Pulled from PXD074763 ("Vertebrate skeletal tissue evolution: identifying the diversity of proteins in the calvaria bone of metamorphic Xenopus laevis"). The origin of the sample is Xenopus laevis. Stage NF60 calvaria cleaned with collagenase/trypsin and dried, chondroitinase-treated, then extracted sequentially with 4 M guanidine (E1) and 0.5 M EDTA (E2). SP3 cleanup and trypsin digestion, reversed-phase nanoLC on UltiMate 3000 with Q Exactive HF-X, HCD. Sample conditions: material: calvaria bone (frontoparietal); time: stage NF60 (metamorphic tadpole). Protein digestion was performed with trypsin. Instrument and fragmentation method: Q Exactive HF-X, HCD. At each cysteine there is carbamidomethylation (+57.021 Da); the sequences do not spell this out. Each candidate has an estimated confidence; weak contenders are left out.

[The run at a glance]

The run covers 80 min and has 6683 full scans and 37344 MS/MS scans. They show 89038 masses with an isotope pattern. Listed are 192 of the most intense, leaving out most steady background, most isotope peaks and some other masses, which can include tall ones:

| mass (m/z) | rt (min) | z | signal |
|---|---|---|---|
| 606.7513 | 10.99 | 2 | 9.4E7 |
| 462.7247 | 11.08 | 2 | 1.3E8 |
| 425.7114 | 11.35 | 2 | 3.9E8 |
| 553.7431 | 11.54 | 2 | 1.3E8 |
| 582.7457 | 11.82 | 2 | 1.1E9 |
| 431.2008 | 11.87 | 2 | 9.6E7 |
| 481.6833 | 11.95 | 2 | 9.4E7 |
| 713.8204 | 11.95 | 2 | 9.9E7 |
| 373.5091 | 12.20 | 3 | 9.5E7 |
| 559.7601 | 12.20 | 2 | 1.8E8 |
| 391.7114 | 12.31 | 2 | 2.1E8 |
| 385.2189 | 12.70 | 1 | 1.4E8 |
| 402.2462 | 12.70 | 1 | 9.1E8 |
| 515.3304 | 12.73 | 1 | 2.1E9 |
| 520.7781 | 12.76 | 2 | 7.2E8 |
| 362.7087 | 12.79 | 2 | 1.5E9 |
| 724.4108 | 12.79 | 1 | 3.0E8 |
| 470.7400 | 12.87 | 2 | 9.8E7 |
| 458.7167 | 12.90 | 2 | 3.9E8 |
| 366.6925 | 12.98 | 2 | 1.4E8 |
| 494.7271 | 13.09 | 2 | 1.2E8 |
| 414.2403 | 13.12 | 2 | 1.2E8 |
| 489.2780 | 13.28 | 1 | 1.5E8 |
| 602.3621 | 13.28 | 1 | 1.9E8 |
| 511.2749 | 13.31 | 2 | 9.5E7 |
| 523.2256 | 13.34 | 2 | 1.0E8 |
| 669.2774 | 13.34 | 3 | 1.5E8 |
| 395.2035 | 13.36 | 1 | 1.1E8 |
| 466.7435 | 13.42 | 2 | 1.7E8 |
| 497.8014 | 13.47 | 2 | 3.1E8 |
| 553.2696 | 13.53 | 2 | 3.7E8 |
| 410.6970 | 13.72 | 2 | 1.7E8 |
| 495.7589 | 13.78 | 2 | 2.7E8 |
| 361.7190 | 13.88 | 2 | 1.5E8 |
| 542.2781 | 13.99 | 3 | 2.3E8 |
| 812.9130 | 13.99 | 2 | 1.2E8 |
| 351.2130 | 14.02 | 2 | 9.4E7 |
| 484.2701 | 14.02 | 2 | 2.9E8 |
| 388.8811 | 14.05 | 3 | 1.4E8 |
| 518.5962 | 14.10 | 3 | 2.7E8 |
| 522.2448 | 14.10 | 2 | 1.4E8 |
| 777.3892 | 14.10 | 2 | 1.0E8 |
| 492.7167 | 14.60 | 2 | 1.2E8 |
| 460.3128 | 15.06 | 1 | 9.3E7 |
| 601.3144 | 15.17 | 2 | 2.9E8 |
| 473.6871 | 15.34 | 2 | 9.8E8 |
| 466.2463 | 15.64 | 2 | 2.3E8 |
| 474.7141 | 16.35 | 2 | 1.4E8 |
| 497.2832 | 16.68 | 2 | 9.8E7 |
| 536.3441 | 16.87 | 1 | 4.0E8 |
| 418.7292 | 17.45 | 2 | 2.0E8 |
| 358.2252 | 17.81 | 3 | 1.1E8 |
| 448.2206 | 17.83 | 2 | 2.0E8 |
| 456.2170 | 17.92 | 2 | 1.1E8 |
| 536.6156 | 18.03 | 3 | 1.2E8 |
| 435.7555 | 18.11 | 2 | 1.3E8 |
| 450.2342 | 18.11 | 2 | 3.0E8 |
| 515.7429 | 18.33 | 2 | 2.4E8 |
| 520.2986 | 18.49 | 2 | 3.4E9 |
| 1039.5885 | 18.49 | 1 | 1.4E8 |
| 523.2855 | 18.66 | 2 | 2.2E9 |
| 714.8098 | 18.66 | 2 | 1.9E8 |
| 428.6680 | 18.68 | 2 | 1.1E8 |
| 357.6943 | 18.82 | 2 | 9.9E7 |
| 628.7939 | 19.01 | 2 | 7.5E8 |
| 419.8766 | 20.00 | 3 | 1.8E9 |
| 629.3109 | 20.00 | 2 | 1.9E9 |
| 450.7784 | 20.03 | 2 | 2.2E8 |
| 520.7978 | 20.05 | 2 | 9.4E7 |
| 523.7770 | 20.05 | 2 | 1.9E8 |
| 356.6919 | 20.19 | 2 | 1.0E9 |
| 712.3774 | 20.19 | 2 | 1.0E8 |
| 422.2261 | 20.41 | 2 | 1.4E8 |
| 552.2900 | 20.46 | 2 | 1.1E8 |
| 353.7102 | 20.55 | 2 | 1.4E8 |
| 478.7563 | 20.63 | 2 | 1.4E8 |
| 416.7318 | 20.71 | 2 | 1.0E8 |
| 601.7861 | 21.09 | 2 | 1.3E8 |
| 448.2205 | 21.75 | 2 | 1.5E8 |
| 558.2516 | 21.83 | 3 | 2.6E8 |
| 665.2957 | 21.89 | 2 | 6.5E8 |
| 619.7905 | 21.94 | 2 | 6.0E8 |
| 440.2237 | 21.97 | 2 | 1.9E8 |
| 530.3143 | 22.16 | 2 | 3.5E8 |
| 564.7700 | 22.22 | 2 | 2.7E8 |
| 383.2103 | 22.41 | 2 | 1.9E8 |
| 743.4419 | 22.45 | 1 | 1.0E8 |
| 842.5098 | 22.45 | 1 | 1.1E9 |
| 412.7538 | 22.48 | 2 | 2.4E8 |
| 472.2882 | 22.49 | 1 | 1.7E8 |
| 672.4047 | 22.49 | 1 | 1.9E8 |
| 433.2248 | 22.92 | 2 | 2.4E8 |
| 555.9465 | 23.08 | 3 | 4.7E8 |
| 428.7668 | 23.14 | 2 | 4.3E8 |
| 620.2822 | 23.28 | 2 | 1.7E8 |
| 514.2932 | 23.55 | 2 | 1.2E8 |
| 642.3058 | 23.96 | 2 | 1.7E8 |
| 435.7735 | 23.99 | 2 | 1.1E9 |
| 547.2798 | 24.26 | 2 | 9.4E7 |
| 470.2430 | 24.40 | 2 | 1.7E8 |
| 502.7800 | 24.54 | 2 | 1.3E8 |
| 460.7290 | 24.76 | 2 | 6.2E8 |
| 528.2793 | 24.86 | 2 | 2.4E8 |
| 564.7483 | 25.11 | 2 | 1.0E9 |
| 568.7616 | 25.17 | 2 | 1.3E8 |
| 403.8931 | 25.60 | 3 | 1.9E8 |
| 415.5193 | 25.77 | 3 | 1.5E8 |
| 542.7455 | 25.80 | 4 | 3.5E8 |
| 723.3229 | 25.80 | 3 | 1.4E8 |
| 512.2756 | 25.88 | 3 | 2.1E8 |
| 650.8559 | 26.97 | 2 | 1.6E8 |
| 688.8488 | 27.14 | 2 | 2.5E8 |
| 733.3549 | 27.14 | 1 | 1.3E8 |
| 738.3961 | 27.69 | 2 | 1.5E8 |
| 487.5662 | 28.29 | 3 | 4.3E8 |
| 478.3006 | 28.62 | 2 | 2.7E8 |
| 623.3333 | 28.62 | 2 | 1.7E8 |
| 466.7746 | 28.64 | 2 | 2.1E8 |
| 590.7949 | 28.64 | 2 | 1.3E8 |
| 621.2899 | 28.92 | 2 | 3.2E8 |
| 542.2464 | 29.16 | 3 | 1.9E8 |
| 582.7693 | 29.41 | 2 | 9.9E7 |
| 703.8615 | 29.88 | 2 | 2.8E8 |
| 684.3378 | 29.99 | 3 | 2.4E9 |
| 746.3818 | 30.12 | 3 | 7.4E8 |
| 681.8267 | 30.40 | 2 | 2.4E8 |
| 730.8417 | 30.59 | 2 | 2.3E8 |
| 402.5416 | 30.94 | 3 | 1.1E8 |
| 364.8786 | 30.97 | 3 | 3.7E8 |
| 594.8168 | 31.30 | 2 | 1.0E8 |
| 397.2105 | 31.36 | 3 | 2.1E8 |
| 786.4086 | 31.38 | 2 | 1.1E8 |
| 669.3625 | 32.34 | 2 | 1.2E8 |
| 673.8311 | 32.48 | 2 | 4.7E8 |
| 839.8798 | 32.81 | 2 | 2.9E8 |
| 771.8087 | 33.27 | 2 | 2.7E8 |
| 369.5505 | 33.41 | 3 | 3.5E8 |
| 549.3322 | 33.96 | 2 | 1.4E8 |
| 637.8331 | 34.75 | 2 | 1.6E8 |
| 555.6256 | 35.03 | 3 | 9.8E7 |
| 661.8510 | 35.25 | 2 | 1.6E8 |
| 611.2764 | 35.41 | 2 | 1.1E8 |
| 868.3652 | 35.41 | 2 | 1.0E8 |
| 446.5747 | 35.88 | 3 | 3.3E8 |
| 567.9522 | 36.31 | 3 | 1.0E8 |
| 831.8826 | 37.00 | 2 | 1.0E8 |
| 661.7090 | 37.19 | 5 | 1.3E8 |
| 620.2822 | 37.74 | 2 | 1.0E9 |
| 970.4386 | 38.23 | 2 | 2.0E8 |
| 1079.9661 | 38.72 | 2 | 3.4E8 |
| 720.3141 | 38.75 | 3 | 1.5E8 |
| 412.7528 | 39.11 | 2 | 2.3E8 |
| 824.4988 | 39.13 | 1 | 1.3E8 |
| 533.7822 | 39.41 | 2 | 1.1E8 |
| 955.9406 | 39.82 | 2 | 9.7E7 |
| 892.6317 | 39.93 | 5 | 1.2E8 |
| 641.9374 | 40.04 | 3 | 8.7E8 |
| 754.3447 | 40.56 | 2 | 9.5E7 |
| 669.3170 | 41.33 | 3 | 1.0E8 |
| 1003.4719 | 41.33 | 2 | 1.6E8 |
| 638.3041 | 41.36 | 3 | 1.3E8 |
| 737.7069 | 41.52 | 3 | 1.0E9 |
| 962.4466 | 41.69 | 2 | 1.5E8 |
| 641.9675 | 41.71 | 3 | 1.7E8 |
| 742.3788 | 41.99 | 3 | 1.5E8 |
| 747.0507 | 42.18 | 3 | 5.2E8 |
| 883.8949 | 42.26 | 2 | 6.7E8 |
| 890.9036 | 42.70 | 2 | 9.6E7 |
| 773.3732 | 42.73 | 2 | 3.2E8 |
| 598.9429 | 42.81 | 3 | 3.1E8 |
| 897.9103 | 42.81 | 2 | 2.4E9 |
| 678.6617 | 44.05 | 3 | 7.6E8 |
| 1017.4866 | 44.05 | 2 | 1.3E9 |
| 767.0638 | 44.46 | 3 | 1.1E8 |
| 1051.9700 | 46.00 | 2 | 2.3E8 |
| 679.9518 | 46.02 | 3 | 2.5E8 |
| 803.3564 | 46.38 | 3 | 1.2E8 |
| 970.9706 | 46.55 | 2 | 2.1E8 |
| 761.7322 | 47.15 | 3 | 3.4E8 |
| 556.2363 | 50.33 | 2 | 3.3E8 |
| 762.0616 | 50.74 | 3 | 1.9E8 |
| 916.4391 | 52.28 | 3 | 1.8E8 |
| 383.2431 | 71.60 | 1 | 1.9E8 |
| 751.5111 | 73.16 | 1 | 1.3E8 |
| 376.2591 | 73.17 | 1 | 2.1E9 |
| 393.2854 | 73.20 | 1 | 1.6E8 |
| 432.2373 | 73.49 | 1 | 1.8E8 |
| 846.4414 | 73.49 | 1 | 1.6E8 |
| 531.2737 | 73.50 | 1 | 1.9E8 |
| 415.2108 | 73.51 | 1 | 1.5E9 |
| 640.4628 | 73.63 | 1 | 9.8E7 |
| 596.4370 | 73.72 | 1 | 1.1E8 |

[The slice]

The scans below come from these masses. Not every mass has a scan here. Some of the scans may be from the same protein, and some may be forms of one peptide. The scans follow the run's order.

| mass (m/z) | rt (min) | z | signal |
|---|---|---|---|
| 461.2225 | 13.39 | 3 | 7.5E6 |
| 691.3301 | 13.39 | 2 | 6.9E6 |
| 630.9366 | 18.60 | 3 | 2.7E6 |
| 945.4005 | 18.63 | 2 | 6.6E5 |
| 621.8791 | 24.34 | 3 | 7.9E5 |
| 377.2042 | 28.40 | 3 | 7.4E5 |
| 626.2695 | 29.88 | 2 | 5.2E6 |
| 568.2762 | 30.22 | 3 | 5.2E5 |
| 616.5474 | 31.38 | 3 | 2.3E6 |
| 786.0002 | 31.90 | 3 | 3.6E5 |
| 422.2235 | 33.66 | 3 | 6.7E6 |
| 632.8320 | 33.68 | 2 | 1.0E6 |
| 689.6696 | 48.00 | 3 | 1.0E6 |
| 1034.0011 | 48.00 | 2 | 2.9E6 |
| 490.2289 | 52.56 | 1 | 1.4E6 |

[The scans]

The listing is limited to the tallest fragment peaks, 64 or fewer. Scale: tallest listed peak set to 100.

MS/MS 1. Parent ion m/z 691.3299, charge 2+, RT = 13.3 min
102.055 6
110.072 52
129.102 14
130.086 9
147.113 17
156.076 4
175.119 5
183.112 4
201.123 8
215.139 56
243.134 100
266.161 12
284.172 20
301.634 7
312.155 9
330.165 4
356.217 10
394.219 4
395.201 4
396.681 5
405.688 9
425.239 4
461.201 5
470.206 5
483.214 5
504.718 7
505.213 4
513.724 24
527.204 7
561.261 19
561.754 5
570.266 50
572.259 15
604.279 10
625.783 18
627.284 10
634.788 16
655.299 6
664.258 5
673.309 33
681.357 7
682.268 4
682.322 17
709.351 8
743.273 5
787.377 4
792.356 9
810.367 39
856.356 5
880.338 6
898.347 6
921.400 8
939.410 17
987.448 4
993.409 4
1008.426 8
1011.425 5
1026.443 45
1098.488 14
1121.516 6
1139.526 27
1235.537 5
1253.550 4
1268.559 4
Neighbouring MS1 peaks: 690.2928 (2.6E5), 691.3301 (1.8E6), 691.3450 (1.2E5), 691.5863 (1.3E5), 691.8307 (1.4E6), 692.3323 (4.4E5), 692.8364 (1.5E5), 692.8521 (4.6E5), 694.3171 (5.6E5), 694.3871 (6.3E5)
Ion assignments: 147.11 y1, 284.17 y2, 572.26 y4, 673.31 y5, 810.37 y6, 405.69 y6++, 939.41 y7, 470.21 y7++, 1026.44 y8, 513.72 y8++, 1139.53 y9, 570.27 y9++, 1268.56 y10, 634.79 y10++, 243.13 b2, 356.22 b3, 709.35 b6, 1098.49 b9, 1235.54 b10, 129.10 y1-H2O, 130.09 y1-NH3, 266.16 y2-H2O, 394.22 y3-H2O, 395.20 y3-NH3, 655.30 y5-H2O, 792.36 y6-H2O, 396.68 y6-H2O++, 921.40 y7-H2O, 461.20 y7-H2O++, 1008.43 y8-H2O, 504.72 y8-H2O++, 505.21 y8-NH3++, 1121.52 y9-H2O, 561.26 y9-H2O++, 561.75 y9-NH3++, 625.78 y10-H2O++, 425.24 b4-H2O, 215.14 a2, 681.36 a6, 682.32 prec-H2O++, 183.11 int. LS-H2O, 201.12 int. LS, 312.16 int. ELS-H2O, 330.17 int. ELS, 527.20 int. HTCQ, 102.06 Imm-E, 110.07 Imm-H
Proposed peptides:
1. LELSEHTCQHK [0.99]
Source protein: Uncharacterized LOC100189571 precursor (alb.L, A3KMU4)

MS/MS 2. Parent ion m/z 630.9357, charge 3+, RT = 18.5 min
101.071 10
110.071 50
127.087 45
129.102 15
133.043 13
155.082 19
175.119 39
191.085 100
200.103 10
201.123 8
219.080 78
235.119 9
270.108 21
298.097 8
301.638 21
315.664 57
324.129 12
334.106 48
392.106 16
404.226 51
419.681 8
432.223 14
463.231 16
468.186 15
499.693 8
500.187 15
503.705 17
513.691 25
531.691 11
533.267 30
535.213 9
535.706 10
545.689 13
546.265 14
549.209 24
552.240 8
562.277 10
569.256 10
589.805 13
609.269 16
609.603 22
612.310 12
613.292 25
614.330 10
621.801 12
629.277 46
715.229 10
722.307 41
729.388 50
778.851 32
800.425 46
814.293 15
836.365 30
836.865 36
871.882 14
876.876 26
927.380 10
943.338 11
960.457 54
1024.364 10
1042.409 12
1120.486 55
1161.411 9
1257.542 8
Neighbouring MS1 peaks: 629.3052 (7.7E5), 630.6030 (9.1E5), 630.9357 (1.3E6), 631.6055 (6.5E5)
Ion assignments: 175.12 y1, 404.23 y3, 533.27 y4, 315.66 y5++, 729.39 y6, 800.43 y7, 960.46 y8, 1120.49 y9, 1257.54 y10, 629.28 y10++, 722.31 y12++, 778.85 y13++, 836.37 y14++, 871.88 y15++, 219.08 b2, 334.11 b3, 545.69 b9++, 1161.41 b10, 612.31 y5-H2O, 613.29 y5-NH3, 155.08 b2-CH4SO, 270.11 b3-CH4SO, 569.26 b6-CH4SO, 191.09 a2, 609.27 prec-CH4SO+++, 298.10 int. HC, 324.13 int. GEH, 392.11 int. CCA, 101.07 Imm-Q, 110.07 Imm-H, 133.04 Imm-C(cam), 609.60 prec-CH4SO+++ isotope, 836.87 y14++ isotope
Proposed peptides:
1. M(+15.99)ADIGEHCCAVPETQR with an M+1 precursor [0.99]
Source protein: Uncharacterized LOC100189571 precursor (alb.L, A3KMU4)

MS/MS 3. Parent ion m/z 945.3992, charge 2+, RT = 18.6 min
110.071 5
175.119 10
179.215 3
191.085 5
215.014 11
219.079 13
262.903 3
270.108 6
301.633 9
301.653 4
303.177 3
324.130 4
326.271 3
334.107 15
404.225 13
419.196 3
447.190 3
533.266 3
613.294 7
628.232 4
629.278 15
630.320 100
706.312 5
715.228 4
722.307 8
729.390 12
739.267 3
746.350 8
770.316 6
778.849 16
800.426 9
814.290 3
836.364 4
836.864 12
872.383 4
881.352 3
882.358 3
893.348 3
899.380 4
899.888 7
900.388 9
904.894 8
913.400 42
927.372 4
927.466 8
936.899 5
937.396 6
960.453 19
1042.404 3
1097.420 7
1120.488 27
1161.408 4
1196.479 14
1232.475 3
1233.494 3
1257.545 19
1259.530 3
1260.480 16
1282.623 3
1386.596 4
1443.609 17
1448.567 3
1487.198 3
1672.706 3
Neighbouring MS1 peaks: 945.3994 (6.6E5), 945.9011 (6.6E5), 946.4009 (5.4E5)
Ion assignments: 175.12 y1, 303.18 y2, 404.23 y3, 533.27 y4, 630.32 y5, 729.39 y6, 800.43 y7, 960.45 y8, 1120.49 y9, 1257.55 y10, 629.28 y10++, 1386.60 y11, 1443.61 y12, 722.31 y12++, 778.85 y13++, 836.36 y14++, 219.08 b2, 334.11 b3, 447.19 b4, 770.32 b7, 1161.41 b10, 1260.48 b11, 613.29 y5-NH3, 270.11 b3-CH4SO, 706.31 b7-CH4SO, 1097.42 b10-CH4SO, 1196.48 b11-CH4SO, 191.09 a2, 419.20 a4, 913.40 prec-CH4SO++, 324.13 int. GEH, 110.07 Imm-H
Proposed peptides:
1. M(+15.99)ADIGEHCCAVPETQR [0.99]
Source protein: Uncharacterized LOC100189571 precursor (alb.L, A3KMU4)

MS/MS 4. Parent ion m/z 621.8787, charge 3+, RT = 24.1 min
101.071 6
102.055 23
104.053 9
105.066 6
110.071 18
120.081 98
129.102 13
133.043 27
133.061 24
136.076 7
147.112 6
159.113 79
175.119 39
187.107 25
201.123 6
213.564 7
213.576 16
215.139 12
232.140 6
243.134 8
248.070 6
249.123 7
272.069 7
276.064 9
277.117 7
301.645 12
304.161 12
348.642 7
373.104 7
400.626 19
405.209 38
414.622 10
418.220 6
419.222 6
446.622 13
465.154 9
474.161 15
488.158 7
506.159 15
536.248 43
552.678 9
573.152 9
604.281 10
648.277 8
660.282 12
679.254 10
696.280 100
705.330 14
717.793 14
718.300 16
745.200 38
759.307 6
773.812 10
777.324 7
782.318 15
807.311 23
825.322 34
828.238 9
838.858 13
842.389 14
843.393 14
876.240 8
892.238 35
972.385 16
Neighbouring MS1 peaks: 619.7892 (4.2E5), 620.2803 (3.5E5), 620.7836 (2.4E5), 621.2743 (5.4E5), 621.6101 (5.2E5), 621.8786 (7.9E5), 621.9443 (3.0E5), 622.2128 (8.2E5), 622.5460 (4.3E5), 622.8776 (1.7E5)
Ion assignments: 175.12 y1, 304.16 y2, 405.21 y3, 536.25 y4, 696.28 y5, 348.64 y5++, 825.32 y6, 972.39 y7, 276.06 b2, 573.15 b4, 745.20 b6, 373.10 b6++, 892.24 b7, 446.62 b7++, 679.25 y5-NH3, 807.31 y6-H2O, 828.24 b7-CH4SO, 248.07 a2, 249.12 int. FE-CO, 277.12 int. FE, 102.06 Imm-E, 104.05 Imm-M, 110.07 Imm-H, 120.08 Imm-F, 133.04 Imm-C(cam)
Proposed peptides:
1. DCCHGDM(+15.99)FECMTER [0.99]
Source protein: Uncharacterized LOC100189571 precursor (alb.L, A3KMU4)

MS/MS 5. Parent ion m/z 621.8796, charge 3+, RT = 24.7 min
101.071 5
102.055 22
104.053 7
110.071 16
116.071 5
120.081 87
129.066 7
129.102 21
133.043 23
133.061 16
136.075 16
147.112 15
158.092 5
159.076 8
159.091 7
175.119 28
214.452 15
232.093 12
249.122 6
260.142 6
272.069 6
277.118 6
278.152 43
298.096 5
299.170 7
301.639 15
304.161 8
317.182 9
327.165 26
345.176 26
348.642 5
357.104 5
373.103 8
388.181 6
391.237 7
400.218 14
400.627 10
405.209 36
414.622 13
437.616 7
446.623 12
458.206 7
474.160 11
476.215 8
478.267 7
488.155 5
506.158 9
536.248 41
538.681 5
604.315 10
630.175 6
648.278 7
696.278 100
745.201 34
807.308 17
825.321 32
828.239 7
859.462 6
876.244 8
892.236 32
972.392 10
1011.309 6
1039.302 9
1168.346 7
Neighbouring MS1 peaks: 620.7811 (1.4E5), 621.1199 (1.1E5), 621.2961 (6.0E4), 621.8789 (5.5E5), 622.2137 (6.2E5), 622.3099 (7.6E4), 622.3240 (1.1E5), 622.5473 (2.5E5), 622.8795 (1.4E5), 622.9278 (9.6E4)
Same precursor as scan 4. The peaks in common include scan 4's y1, y2, y3, y4, y5, y5++, y6 and y7.
Ion assignments: 175.12 y1, 304.16 y2, 405.21 y3, 536.25 y4, 696.28 y5, 348.64 y5++, 825.32 y6, 972.39 y7, 630.18 b5, 745.20 b6, 373.10 b6++, 892.24 b7, 446.62 b7++, 1039.30 b8, 1168.35 b9, 158.09 y1-NH3, 388.18 y3-NH3, 807.31 y6-H2O, 828.24 b7-CH4SO, 437.62 b7-H2O++, 1011.31 a8, 249.12 int. FE-CO, 277.12 int. FE, 298.10 int. CH, 102.06 Imm-E, 104.05 Imm-M, 110.07 Imm-H, 120.08 Imm-F, 133.04 Imm-C(cam)
Proposed peptides:
1. DCCHGDM(+15.99)FECMTER [0.99]
Source protein: Uncharacterized LOC100189571 precursor (alb.L, A3KMU4)

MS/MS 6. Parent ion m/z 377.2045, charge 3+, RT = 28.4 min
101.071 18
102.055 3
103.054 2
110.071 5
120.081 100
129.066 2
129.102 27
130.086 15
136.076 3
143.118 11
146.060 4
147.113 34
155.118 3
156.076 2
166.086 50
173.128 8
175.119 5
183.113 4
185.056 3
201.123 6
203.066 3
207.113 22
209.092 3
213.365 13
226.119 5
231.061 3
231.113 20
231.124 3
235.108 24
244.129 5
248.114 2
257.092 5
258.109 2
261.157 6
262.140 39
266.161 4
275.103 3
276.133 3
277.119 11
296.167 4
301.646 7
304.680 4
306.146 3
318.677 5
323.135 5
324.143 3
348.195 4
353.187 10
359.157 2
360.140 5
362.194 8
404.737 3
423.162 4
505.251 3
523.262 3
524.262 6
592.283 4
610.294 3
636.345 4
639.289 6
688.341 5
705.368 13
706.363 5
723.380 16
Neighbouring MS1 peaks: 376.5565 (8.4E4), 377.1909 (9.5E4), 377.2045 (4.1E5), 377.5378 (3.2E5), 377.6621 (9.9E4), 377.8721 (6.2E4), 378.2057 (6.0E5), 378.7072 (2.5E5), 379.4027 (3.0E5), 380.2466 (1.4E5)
Ion assignments: 166.09 y1, 266.16 b2, 523.26 b4, 636.35 b5, 318.68 b5++, 723.38 b6, 362.19 b6++, 276.13 y2-H2O, 277.12 y2-NH3, 505.25 b4-H2O, 705.37 b6-H2O, 353.19 b6-H2O++, 173.13 int. LS-CO, 183.11 int. LS-H2O, 201.12 int. LS, 258.11 int. QE, 101.07 Imm-Q, 102.06 Imm-E, 110.07 Imm-H, 120.08 Imm-F
Proposed peptides:
1. KHQELSLQF [0.98]
Source protein: Uncharacterized LOC100189571 precursor (alb.L, A3KMU4)

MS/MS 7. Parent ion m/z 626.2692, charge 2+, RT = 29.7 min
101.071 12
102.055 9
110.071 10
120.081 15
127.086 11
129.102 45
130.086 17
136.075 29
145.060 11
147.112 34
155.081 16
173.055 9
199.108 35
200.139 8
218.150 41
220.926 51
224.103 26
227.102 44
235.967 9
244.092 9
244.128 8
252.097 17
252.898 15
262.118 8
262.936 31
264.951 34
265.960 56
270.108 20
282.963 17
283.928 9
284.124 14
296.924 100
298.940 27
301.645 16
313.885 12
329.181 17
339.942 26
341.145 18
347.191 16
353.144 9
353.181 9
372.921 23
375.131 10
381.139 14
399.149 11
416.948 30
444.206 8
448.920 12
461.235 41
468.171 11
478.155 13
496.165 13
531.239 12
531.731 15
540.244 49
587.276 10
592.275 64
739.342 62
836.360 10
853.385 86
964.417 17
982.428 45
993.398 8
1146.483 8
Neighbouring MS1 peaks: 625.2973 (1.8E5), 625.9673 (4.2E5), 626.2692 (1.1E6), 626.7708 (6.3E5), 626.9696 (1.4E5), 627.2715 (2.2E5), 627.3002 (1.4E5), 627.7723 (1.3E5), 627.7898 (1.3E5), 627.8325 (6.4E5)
Ion assignments: 147.11 y1, 218.15 y2, 347.19 y3, 461.24 y4, 592.28 y5, 739.34 y6, 853.39 y7, 982.43 y8, 540.24 y9++, 173.06 b2, 270.11 b3, 399.15 b4, 129.10 y1-H2O, 130.09 y1-NH3, 200.14 y2-H2O, 329.18 y3-H2O, 444.21 y4-NH3, 836.36 y7-NH3, 964.42 y8-H2O, 531.24 y9-H2O++, 531.73 y9-NH3++, 252.10 b3-H2O, 381.14 b4-H2O, 496.17 b5-NH3, 145.06 a2, 127.09 int. GP-CO, 155.08 int. GP, 199.11 int. PE-CO, 227.10 int. PE, 244.09 int. EN, 262.12 int. NF, 284.12 int. GPE, 341.15 int. PEN, 375.13 int. MNE, 102.06 Imm-E, 120.08 Imm-F
Proposed peptides:
1. DGPENFMNEAK [0.99]
Source protein: Uncharacterized LOC100189571 precursor (alb.L, A3KMU4)

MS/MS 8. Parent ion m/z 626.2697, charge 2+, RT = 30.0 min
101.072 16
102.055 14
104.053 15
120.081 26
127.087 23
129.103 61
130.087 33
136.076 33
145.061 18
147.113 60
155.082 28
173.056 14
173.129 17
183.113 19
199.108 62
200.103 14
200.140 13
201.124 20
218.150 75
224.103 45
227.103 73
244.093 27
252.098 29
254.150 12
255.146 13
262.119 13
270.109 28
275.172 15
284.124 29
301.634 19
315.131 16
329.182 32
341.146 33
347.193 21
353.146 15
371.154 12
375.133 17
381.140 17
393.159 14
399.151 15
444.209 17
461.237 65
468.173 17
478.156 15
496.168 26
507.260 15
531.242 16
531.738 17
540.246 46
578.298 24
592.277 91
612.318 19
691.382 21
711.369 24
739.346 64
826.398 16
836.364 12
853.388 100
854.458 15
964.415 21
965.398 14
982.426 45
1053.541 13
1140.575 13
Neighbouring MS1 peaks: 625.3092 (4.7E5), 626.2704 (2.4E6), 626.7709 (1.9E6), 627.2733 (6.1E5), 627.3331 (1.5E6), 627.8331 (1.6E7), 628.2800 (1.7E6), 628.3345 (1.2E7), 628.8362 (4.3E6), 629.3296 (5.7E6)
Same precursor as scan 7 and at about the same time. Recurring here: scan 7's y2, y3, y4, y5, y6, y7, y8 and y9++.
Ion assignments: 147.11 y1, 218.15 y2, 347.19 y3, 461.24 y4, 592.28 y5, 739.35 y6, 853.39 y7, 982.43 y8, 540.25 y9++, 173.06 b2, 270.11 b3, 399.15 b4, 129.10 y1-H2O, 130.09 y1-NH3, 200.14 y2-H2O, 201.12 y2-NH3, 329.18 y3-H2O, 444.21 y4-NH3, 836.36 y7-NH3, 964.42 y8-H2O, 965.40 y8-NH3, 531.24 y9-H2O++, 252.10 b3-H2O, 381.14 b4-H2O, 496.17 b5-NH3, 145.06 a2, 371.15 a4, 127.09 int. GP-CO, 155.08 int. GP, 199.11 int. PE-CO, 227.10 int. PE, 244.09 int. EN, 262.12 int. NF, 284.12 int. GPE, 315.13 int. NEA, 341.15 int. PEN, 375.13 int. MNE, 393.16 int. NFM, 102.06 Imm-E, 104.05 Imm-M, 120.08 Imm-F, 531.74 y9-H2O++ isotope
Proposed peptides:
1. DGPENFMNEAK [0.99]
Source protein: Uncharacterized LOC100189571 precursor (alb.L, A3KMU4)

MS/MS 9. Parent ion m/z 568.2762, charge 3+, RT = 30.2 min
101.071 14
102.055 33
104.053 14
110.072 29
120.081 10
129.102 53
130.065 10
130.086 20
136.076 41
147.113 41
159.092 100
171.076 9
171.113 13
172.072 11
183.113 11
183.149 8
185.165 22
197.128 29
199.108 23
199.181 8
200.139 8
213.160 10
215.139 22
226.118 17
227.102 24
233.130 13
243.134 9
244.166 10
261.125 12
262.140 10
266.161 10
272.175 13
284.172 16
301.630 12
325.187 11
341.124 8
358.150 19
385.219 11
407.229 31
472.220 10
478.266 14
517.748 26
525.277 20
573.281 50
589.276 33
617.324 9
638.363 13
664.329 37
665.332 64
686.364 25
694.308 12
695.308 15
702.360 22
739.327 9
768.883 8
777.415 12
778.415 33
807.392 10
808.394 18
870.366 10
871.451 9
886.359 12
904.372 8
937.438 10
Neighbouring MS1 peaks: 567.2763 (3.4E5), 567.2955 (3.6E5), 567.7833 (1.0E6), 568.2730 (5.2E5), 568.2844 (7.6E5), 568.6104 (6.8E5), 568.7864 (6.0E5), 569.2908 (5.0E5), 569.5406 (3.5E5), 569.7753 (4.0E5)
Ion assignments: 147.11 y1, 284.17 y2, 385.22 y3, 573.28 y5, 686.36 y6, 472.22 b4, 904.37 b8, 129.10 y1-H2O, 130.09 y1-NH3, 266.16 y2-H2O, 739.33 b7-CH4SO, 886.36 b8-H2O, 101.07 Imm-Q, 102.06 Imm-E, 104.05 Imm-M, 110.07 Imm-H
Proposed peptides:
1. M(+15.99)PQVSDETLIGMTHK [0.90]
2. MPQVSDETLIGM(+15.99)THK [0.05]
The fragments leave the site open.
Source protein: Uncharacterized LOC100189571 precursor (alb.L, A3KMU4)

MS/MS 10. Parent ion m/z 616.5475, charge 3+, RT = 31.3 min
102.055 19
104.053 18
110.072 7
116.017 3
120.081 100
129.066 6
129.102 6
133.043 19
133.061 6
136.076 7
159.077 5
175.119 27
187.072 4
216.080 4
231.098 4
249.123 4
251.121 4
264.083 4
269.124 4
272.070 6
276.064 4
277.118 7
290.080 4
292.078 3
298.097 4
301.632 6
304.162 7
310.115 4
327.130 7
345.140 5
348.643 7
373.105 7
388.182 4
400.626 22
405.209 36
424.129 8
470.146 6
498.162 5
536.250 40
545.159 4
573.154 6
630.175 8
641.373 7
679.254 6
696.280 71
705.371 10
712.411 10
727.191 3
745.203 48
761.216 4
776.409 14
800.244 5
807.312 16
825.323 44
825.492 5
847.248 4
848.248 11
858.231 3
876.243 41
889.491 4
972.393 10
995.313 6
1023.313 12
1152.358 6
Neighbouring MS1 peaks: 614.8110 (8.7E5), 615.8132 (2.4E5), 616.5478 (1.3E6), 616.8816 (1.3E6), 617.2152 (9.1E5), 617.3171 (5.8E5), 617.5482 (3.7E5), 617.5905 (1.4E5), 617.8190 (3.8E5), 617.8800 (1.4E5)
Compared with scan 4, this peptide measures about 15.99 Da lighter. Recurring here: that scan's y1, y2, y3, y4, y5, y5++, y6 and y7. Moved by the same mass: that scan's b7 to 876.24.
Ion assignments: 175.12 y1, 304.16 y2, 405.21 y3, 536.25 y4, 696.28 y5, 348.64 y5++, 825.32 y6, 972.39 y7, 276.06 b2, 573.15 b4, 630.18 b5, 745.20 b6, 373.11 b6++, 876.24 b7, 1023.31 b8, 1152.36 b9, 388.18 y3-NH3, 679.25 y5-NH3, 807.31 y6-H2O, 727.19 b6-H2O, 858.23 b7-H2O, 545.16 a4, 848.25 a7, 995.31 a8, 231.10 int. TE, 249.12 int. FE-CO, 264.08 int. CM-CO, 272.07 int. EC-H2O, 277.12 int. FE, 290.08 int. EC, 292.08 int. CM, 298.10 int. CH, 310.12 int. HGD, 470.15 int. CHGD, 102.06 Imm-E, 104.05 Imm-M, 110.07 Imm-H, 120.08 Imm-F, 133.04 Imm-C(cam)
Proposed peptides:
1. DCCHGDMFECMTER [0.99]
Source protein: Uncharacterized LOC100189571 precursor (alb.L, A3KMU4)

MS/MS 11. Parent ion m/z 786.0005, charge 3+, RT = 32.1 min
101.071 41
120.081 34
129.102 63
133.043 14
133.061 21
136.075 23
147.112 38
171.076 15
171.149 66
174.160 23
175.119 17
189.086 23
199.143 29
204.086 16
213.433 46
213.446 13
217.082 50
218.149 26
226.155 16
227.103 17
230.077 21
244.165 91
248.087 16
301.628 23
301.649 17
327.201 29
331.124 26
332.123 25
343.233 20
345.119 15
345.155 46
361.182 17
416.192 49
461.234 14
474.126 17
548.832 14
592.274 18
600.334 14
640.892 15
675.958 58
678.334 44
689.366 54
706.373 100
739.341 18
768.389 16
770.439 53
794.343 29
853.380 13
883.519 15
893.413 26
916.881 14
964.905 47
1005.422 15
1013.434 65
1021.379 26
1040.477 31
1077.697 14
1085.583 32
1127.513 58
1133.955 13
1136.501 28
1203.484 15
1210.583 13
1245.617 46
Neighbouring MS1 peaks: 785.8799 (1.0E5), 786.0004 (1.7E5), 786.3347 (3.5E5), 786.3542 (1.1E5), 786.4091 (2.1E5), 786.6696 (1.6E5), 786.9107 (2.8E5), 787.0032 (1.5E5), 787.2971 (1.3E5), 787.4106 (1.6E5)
Compared with scan 8, this peptide measures about 1104.45 Da heavier. Recurring here: scan 8's y1, y2, y4, y5, y6 and y7.
Ion assignments: 147.11 y1, 218.15 y2, 461.23 y4, 592.27 y5, 739.34 y6, 853.38 y7, 1136.50 y10, 964.91 y16++, 1013.43 y17++, 675.96 y17+++, 217.08 b2, 331.12 b3, 129.10 y1-H2O, 189.09 a2, 120.08 Imm-F, 133.04 Imm-C(cam), 136.08 Imm-Y
Proposed peptides:
1. TDNPPECYKDGPENFMNEAK [0.99]
Source protein: Uncharacterized LOC100189571 precursor (alb.L, A3KMU4)

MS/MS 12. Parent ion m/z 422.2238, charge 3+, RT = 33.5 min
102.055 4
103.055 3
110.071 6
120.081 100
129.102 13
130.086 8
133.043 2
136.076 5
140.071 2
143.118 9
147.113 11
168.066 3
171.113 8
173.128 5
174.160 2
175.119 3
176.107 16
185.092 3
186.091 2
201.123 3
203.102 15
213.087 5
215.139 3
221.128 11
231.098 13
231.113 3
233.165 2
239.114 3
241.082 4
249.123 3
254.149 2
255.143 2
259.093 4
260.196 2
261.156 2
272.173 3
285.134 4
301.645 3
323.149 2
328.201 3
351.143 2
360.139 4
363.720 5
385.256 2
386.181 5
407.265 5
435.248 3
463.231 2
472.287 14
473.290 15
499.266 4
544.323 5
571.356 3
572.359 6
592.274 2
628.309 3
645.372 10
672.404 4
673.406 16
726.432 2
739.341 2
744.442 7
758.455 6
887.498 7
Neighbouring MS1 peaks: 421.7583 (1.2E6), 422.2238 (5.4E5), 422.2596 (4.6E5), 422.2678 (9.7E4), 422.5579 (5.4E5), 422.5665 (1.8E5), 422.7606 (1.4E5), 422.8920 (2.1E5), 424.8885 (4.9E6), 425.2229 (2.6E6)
Ion assignments: 147.11 y1, 260.20 y2, 407.27 y3, 544.32 y4, 645.37 y5, 758.46 y6, 887.50 y7, 249.12 b2, 129.10 y1-H2O, 130.09 y1-NH3, 435.25 y7-H2O++, 231.11 b2-H2O, 221.13 a2, 203.10 int. TE-CO, 213.09 int. TE-H2O, 215.14 int. IT, 231.10 int. TE, 239.11 int. TH, 241.08 int. EE-H2O, 259.09 int. EE, 285.13 int. HF, 360.14 int. TEE, 386.18 int. THF, 499.27 int. ITHF, 102.06 Imm-E, 110.07 Imm-H, 120.08 Imm-F
Proposed peptides:
1. FTEEITHFIK [0.99]
Source protein: Uncharacterized LOC100189571 precursor (alb.L, A3KMU4)
Probable co-eluting peptide: VATVSLPR (2+, m/z 421.76): 171.11 b2, 175.12 y1, 272.17 y2, 385.26 y3, 472.29 y4, 571.36 y5, 672.40 y6

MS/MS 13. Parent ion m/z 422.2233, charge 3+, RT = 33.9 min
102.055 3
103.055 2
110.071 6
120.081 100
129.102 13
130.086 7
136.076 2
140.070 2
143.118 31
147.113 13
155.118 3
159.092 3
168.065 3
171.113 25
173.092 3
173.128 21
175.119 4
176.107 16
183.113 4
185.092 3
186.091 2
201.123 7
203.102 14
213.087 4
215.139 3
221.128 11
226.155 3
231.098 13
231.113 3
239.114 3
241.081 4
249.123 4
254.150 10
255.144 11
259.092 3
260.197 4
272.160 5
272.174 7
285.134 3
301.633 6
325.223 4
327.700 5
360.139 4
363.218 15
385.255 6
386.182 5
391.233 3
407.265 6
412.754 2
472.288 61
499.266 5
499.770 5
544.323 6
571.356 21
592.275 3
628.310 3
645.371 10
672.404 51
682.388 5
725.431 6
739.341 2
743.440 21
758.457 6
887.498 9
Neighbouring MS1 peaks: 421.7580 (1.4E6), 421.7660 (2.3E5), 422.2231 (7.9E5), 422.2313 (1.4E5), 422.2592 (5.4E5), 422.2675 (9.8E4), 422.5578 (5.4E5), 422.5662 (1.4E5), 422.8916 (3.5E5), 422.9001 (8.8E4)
The same precursor as scan 12 and at about the same time. Recurring here: that scan's b2, y1, y2, y3, y4, y5, y6 and y7.
Ion assignments: 147.11 y1, 260.20 y2, 407.27 y3, 544.32 y4, 645.37 y5, 758.46 y6, 887.50 y7, 249.12 b2, 129.10 y1-H2O, 130.09 y1-NH3, 499.77 y8-H2O++, 231.11 b2-H2O, 221.13 a2, 360.14 int. TEE, 386.18 int. THF, 499.27 int. ITHF, 102.06 Imm-E, 110.07 Imm-H, 120.08 Imm-F
Proposed peptides:
1. FTEEITHFIK [0.99]
Source protein: Uncharacterized LOC100189571 precursor (alb.L, A3KMU4)
Probable co-eluting peptide: VATVSLPR (2+, m/z 421.76): 171.11 b2, 175.12 y1, 272.16 b3, 385.26 y3, 472.29 y4, 571.36 y5, 672.40 y6, 743.44 y7

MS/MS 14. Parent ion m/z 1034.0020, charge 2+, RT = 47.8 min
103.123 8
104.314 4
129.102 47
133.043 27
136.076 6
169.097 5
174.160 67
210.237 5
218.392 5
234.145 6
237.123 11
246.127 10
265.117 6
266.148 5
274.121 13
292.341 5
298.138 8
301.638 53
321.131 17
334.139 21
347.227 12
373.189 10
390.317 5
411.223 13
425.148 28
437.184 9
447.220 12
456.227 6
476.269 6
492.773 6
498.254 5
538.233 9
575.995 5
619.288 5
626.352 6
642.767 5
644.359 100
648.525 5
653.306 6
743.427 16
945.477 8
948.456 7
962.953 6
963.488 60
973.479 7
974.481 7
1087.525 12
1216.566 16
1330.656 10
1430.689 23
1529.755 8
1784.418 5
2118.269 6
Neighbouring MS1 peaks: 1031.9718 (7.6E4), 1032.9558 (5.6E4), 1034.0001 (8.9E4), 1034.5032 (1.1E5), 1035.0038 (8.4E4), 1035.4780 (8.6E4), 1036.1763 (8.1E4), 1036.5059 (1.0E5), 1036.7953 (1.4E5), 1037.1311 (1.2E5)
Ion assignments: 234.15 y2, 347.23 y3, 476.27 y4, 644.36 y6, 743.43 y7, 973.48 y9, 1087.53 y10, 1216.57 y11, 1430.69 y13, 1529.76 y14, 265.12 b2, 425.15 b3, 538.23 b4, 129.10 y1-H2O, 626.35 y6-H2O, 619.29 b5-H2O, 237.12 a2, 298.14 int. PAE, 373.19 int. CIV, 411.22 int. PAEL, 437.18 int. YCI, 498.25 int. PAELS, 133.04 Imm-C(cam), 136.08 Imm-Y, 974.48 y9 isotope
Proposed peptides:
1. TYCIVTLENDDVPAELSK [0.99]
Source protein: Uncharacterized LOC100189571 precursor (alb.L, A3KMU4)

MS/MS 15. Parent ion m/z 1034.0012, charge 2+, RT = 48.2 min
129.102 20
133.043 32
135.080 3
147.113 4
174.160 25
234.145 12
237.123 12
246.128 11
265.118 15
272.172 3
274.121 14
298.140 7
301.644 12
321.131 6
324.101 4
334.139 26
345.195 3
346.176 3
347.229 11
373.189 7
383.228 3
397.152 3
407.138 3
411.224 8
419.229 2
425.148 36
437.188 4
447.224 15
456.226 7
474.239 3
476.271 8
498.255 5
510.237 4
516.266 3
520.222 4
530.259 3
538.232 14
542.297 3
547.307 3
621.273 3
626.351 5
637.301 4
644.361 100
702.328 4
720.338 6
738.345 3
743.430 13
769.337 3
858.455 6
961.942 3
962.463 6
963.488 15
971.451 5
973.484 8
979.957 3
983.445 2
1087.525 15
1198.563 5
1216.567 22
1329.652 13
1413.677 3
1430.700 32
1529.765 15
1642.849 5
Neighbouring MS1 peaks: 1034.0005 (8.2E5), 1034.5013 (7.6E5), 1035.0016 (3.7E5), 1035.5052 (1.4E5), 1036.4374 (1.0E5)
Same precursor as scan 14 and at about the same time. The peaks in common include scan 14's y4, y6, y7, y9, y10, y11, y13 and y14.
Ion assignments: 147.11 y1, 234.15 y2, 347.23 y3, 476.27 y4, 547.31 y5, 644.36 y6, 743.43 y7, 858.46 y8, 973.48 y9, 1087.53 y10, 1216.57 y11, 1329.65 y12, 1430.70 y13, 1529.77 y14, 1642.85 y15, 265.12 b2, 425.15 b3, 538.23 b4, 637.30 b5, 738.35 b6, 129.10 y1-H2O, 626.35 y6-H2O, 1198.56 y11-H2O, 1413.68 y13-NH3, 407.14 b3-H2O, 520.22 b4-H2O, 720.34 b6-H2O, 962.46 b8-H2O, 237.12 a2, 397.15 a3, 510.24 a4, 246.13 int. CI-CO, 274.12 int. CI, 298.14 int. PAE, 324.10 int. YC, 373.19 int. CIV, 411.22 int. PAEL, 437.19 int. YCI, 474.24 int. CIVT, 498.26 int. PAELS, 133.04 Imm-C(cam)
Proposed peptides:
1. TYCIVTLENDDVPAELSK [0.99]
Source protein: Uncharacterized LOC100189571 precursor (alb.L, A3KMU4)

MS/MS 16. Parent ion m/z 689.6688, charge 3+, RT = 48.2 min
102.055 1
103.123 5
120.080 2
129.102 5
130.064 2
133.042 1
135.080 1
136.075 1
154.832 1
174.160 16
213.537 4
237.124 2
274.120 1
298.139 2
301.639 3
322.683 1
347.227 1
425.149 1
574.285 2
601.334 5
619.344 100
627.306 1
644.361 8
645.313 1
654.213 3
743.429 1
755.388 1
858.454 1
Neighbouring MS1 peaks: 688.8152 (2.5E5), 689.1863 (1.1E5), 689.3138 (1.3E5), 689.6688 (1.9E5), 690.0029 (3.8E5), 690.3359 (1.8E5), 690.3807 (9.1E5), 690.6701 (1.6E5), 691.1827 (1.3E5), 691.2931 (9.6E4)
The same neutral mass as scan 15, in a different charge state and at about the same time. Shared peaks include that scan's b3, y3, y6, y7 and y8.
Ion assignments: 347.23 y3, 644.36 y6, 322.68 y6++, 743.43 y7, 858.45 y8, 425.15 b3, 129.10 y1-H2O, 237.12 a2, 102.06 Imm-E, 133.04 Imm-C(cam), 136.08 Imm-Y
Proposed peptides:
1. TYCIVTLENDDVPAELSK [0.90]
Source protein: Uncharacterized LOC100189571 precursor (alb.L, A3KMU4)

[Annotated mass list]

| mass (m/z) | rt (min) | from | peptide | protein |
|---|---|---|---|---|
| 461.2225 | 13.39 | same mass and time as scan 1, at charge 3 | LELSEHTCQHK | alb.L |
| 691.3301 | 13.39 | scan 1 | LELSEHTCQHK | alb.L |
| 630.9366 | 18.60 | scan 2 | M(+15.99)ADIGEHCCAVPETQR with an M+1 precursor | alb.L |
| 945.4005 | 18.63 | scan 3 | M(+15.99)ADIGEHCCAVPETQR | alb.L |
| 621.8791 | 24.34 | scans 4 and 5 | DCCHGDM(+15.99)FECMTER | alb.L |
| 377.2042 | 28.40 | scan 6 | KHQELSLQF | alb.L |
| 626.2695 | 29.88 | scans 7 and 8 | DGPENFMNEAK | alb.L |
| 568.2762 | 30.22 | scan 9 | M(+15.99)PQVSDETLIGMTHK (site uncertain) | alb.L |
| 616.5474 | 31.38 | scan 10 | DCCHGDMFECMTER | alb.L |
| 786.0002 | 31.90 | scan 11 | TDNPPECYKDGPENFMNEAK | alb.L |
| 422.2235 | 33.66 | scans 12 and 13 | FTEEITHFIK | alb.L |
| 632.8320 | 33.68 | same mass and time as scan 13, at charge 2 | FTEEITHFIK | alb.L |
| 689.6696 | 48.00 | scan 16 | TYCIVTLENDDVPAELSK | alb.L |
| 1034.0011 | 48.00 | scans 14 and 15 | TYCIVTLENDDVPAELSK | alb.L |
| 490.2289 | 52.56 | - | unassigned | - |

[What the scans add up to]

- Scans 1, 2, 3, 4, 5, 6, 7, 8, 9, 10, 11, 12, 13, 14, 15 and 16: 9 peptides of Uncharacterized LOC100189571 precursor (alb.L, A3KMU4). These scans cover residues 258-292, 311-328, 361-369, 387-406 and 439-469 of its 608 residues.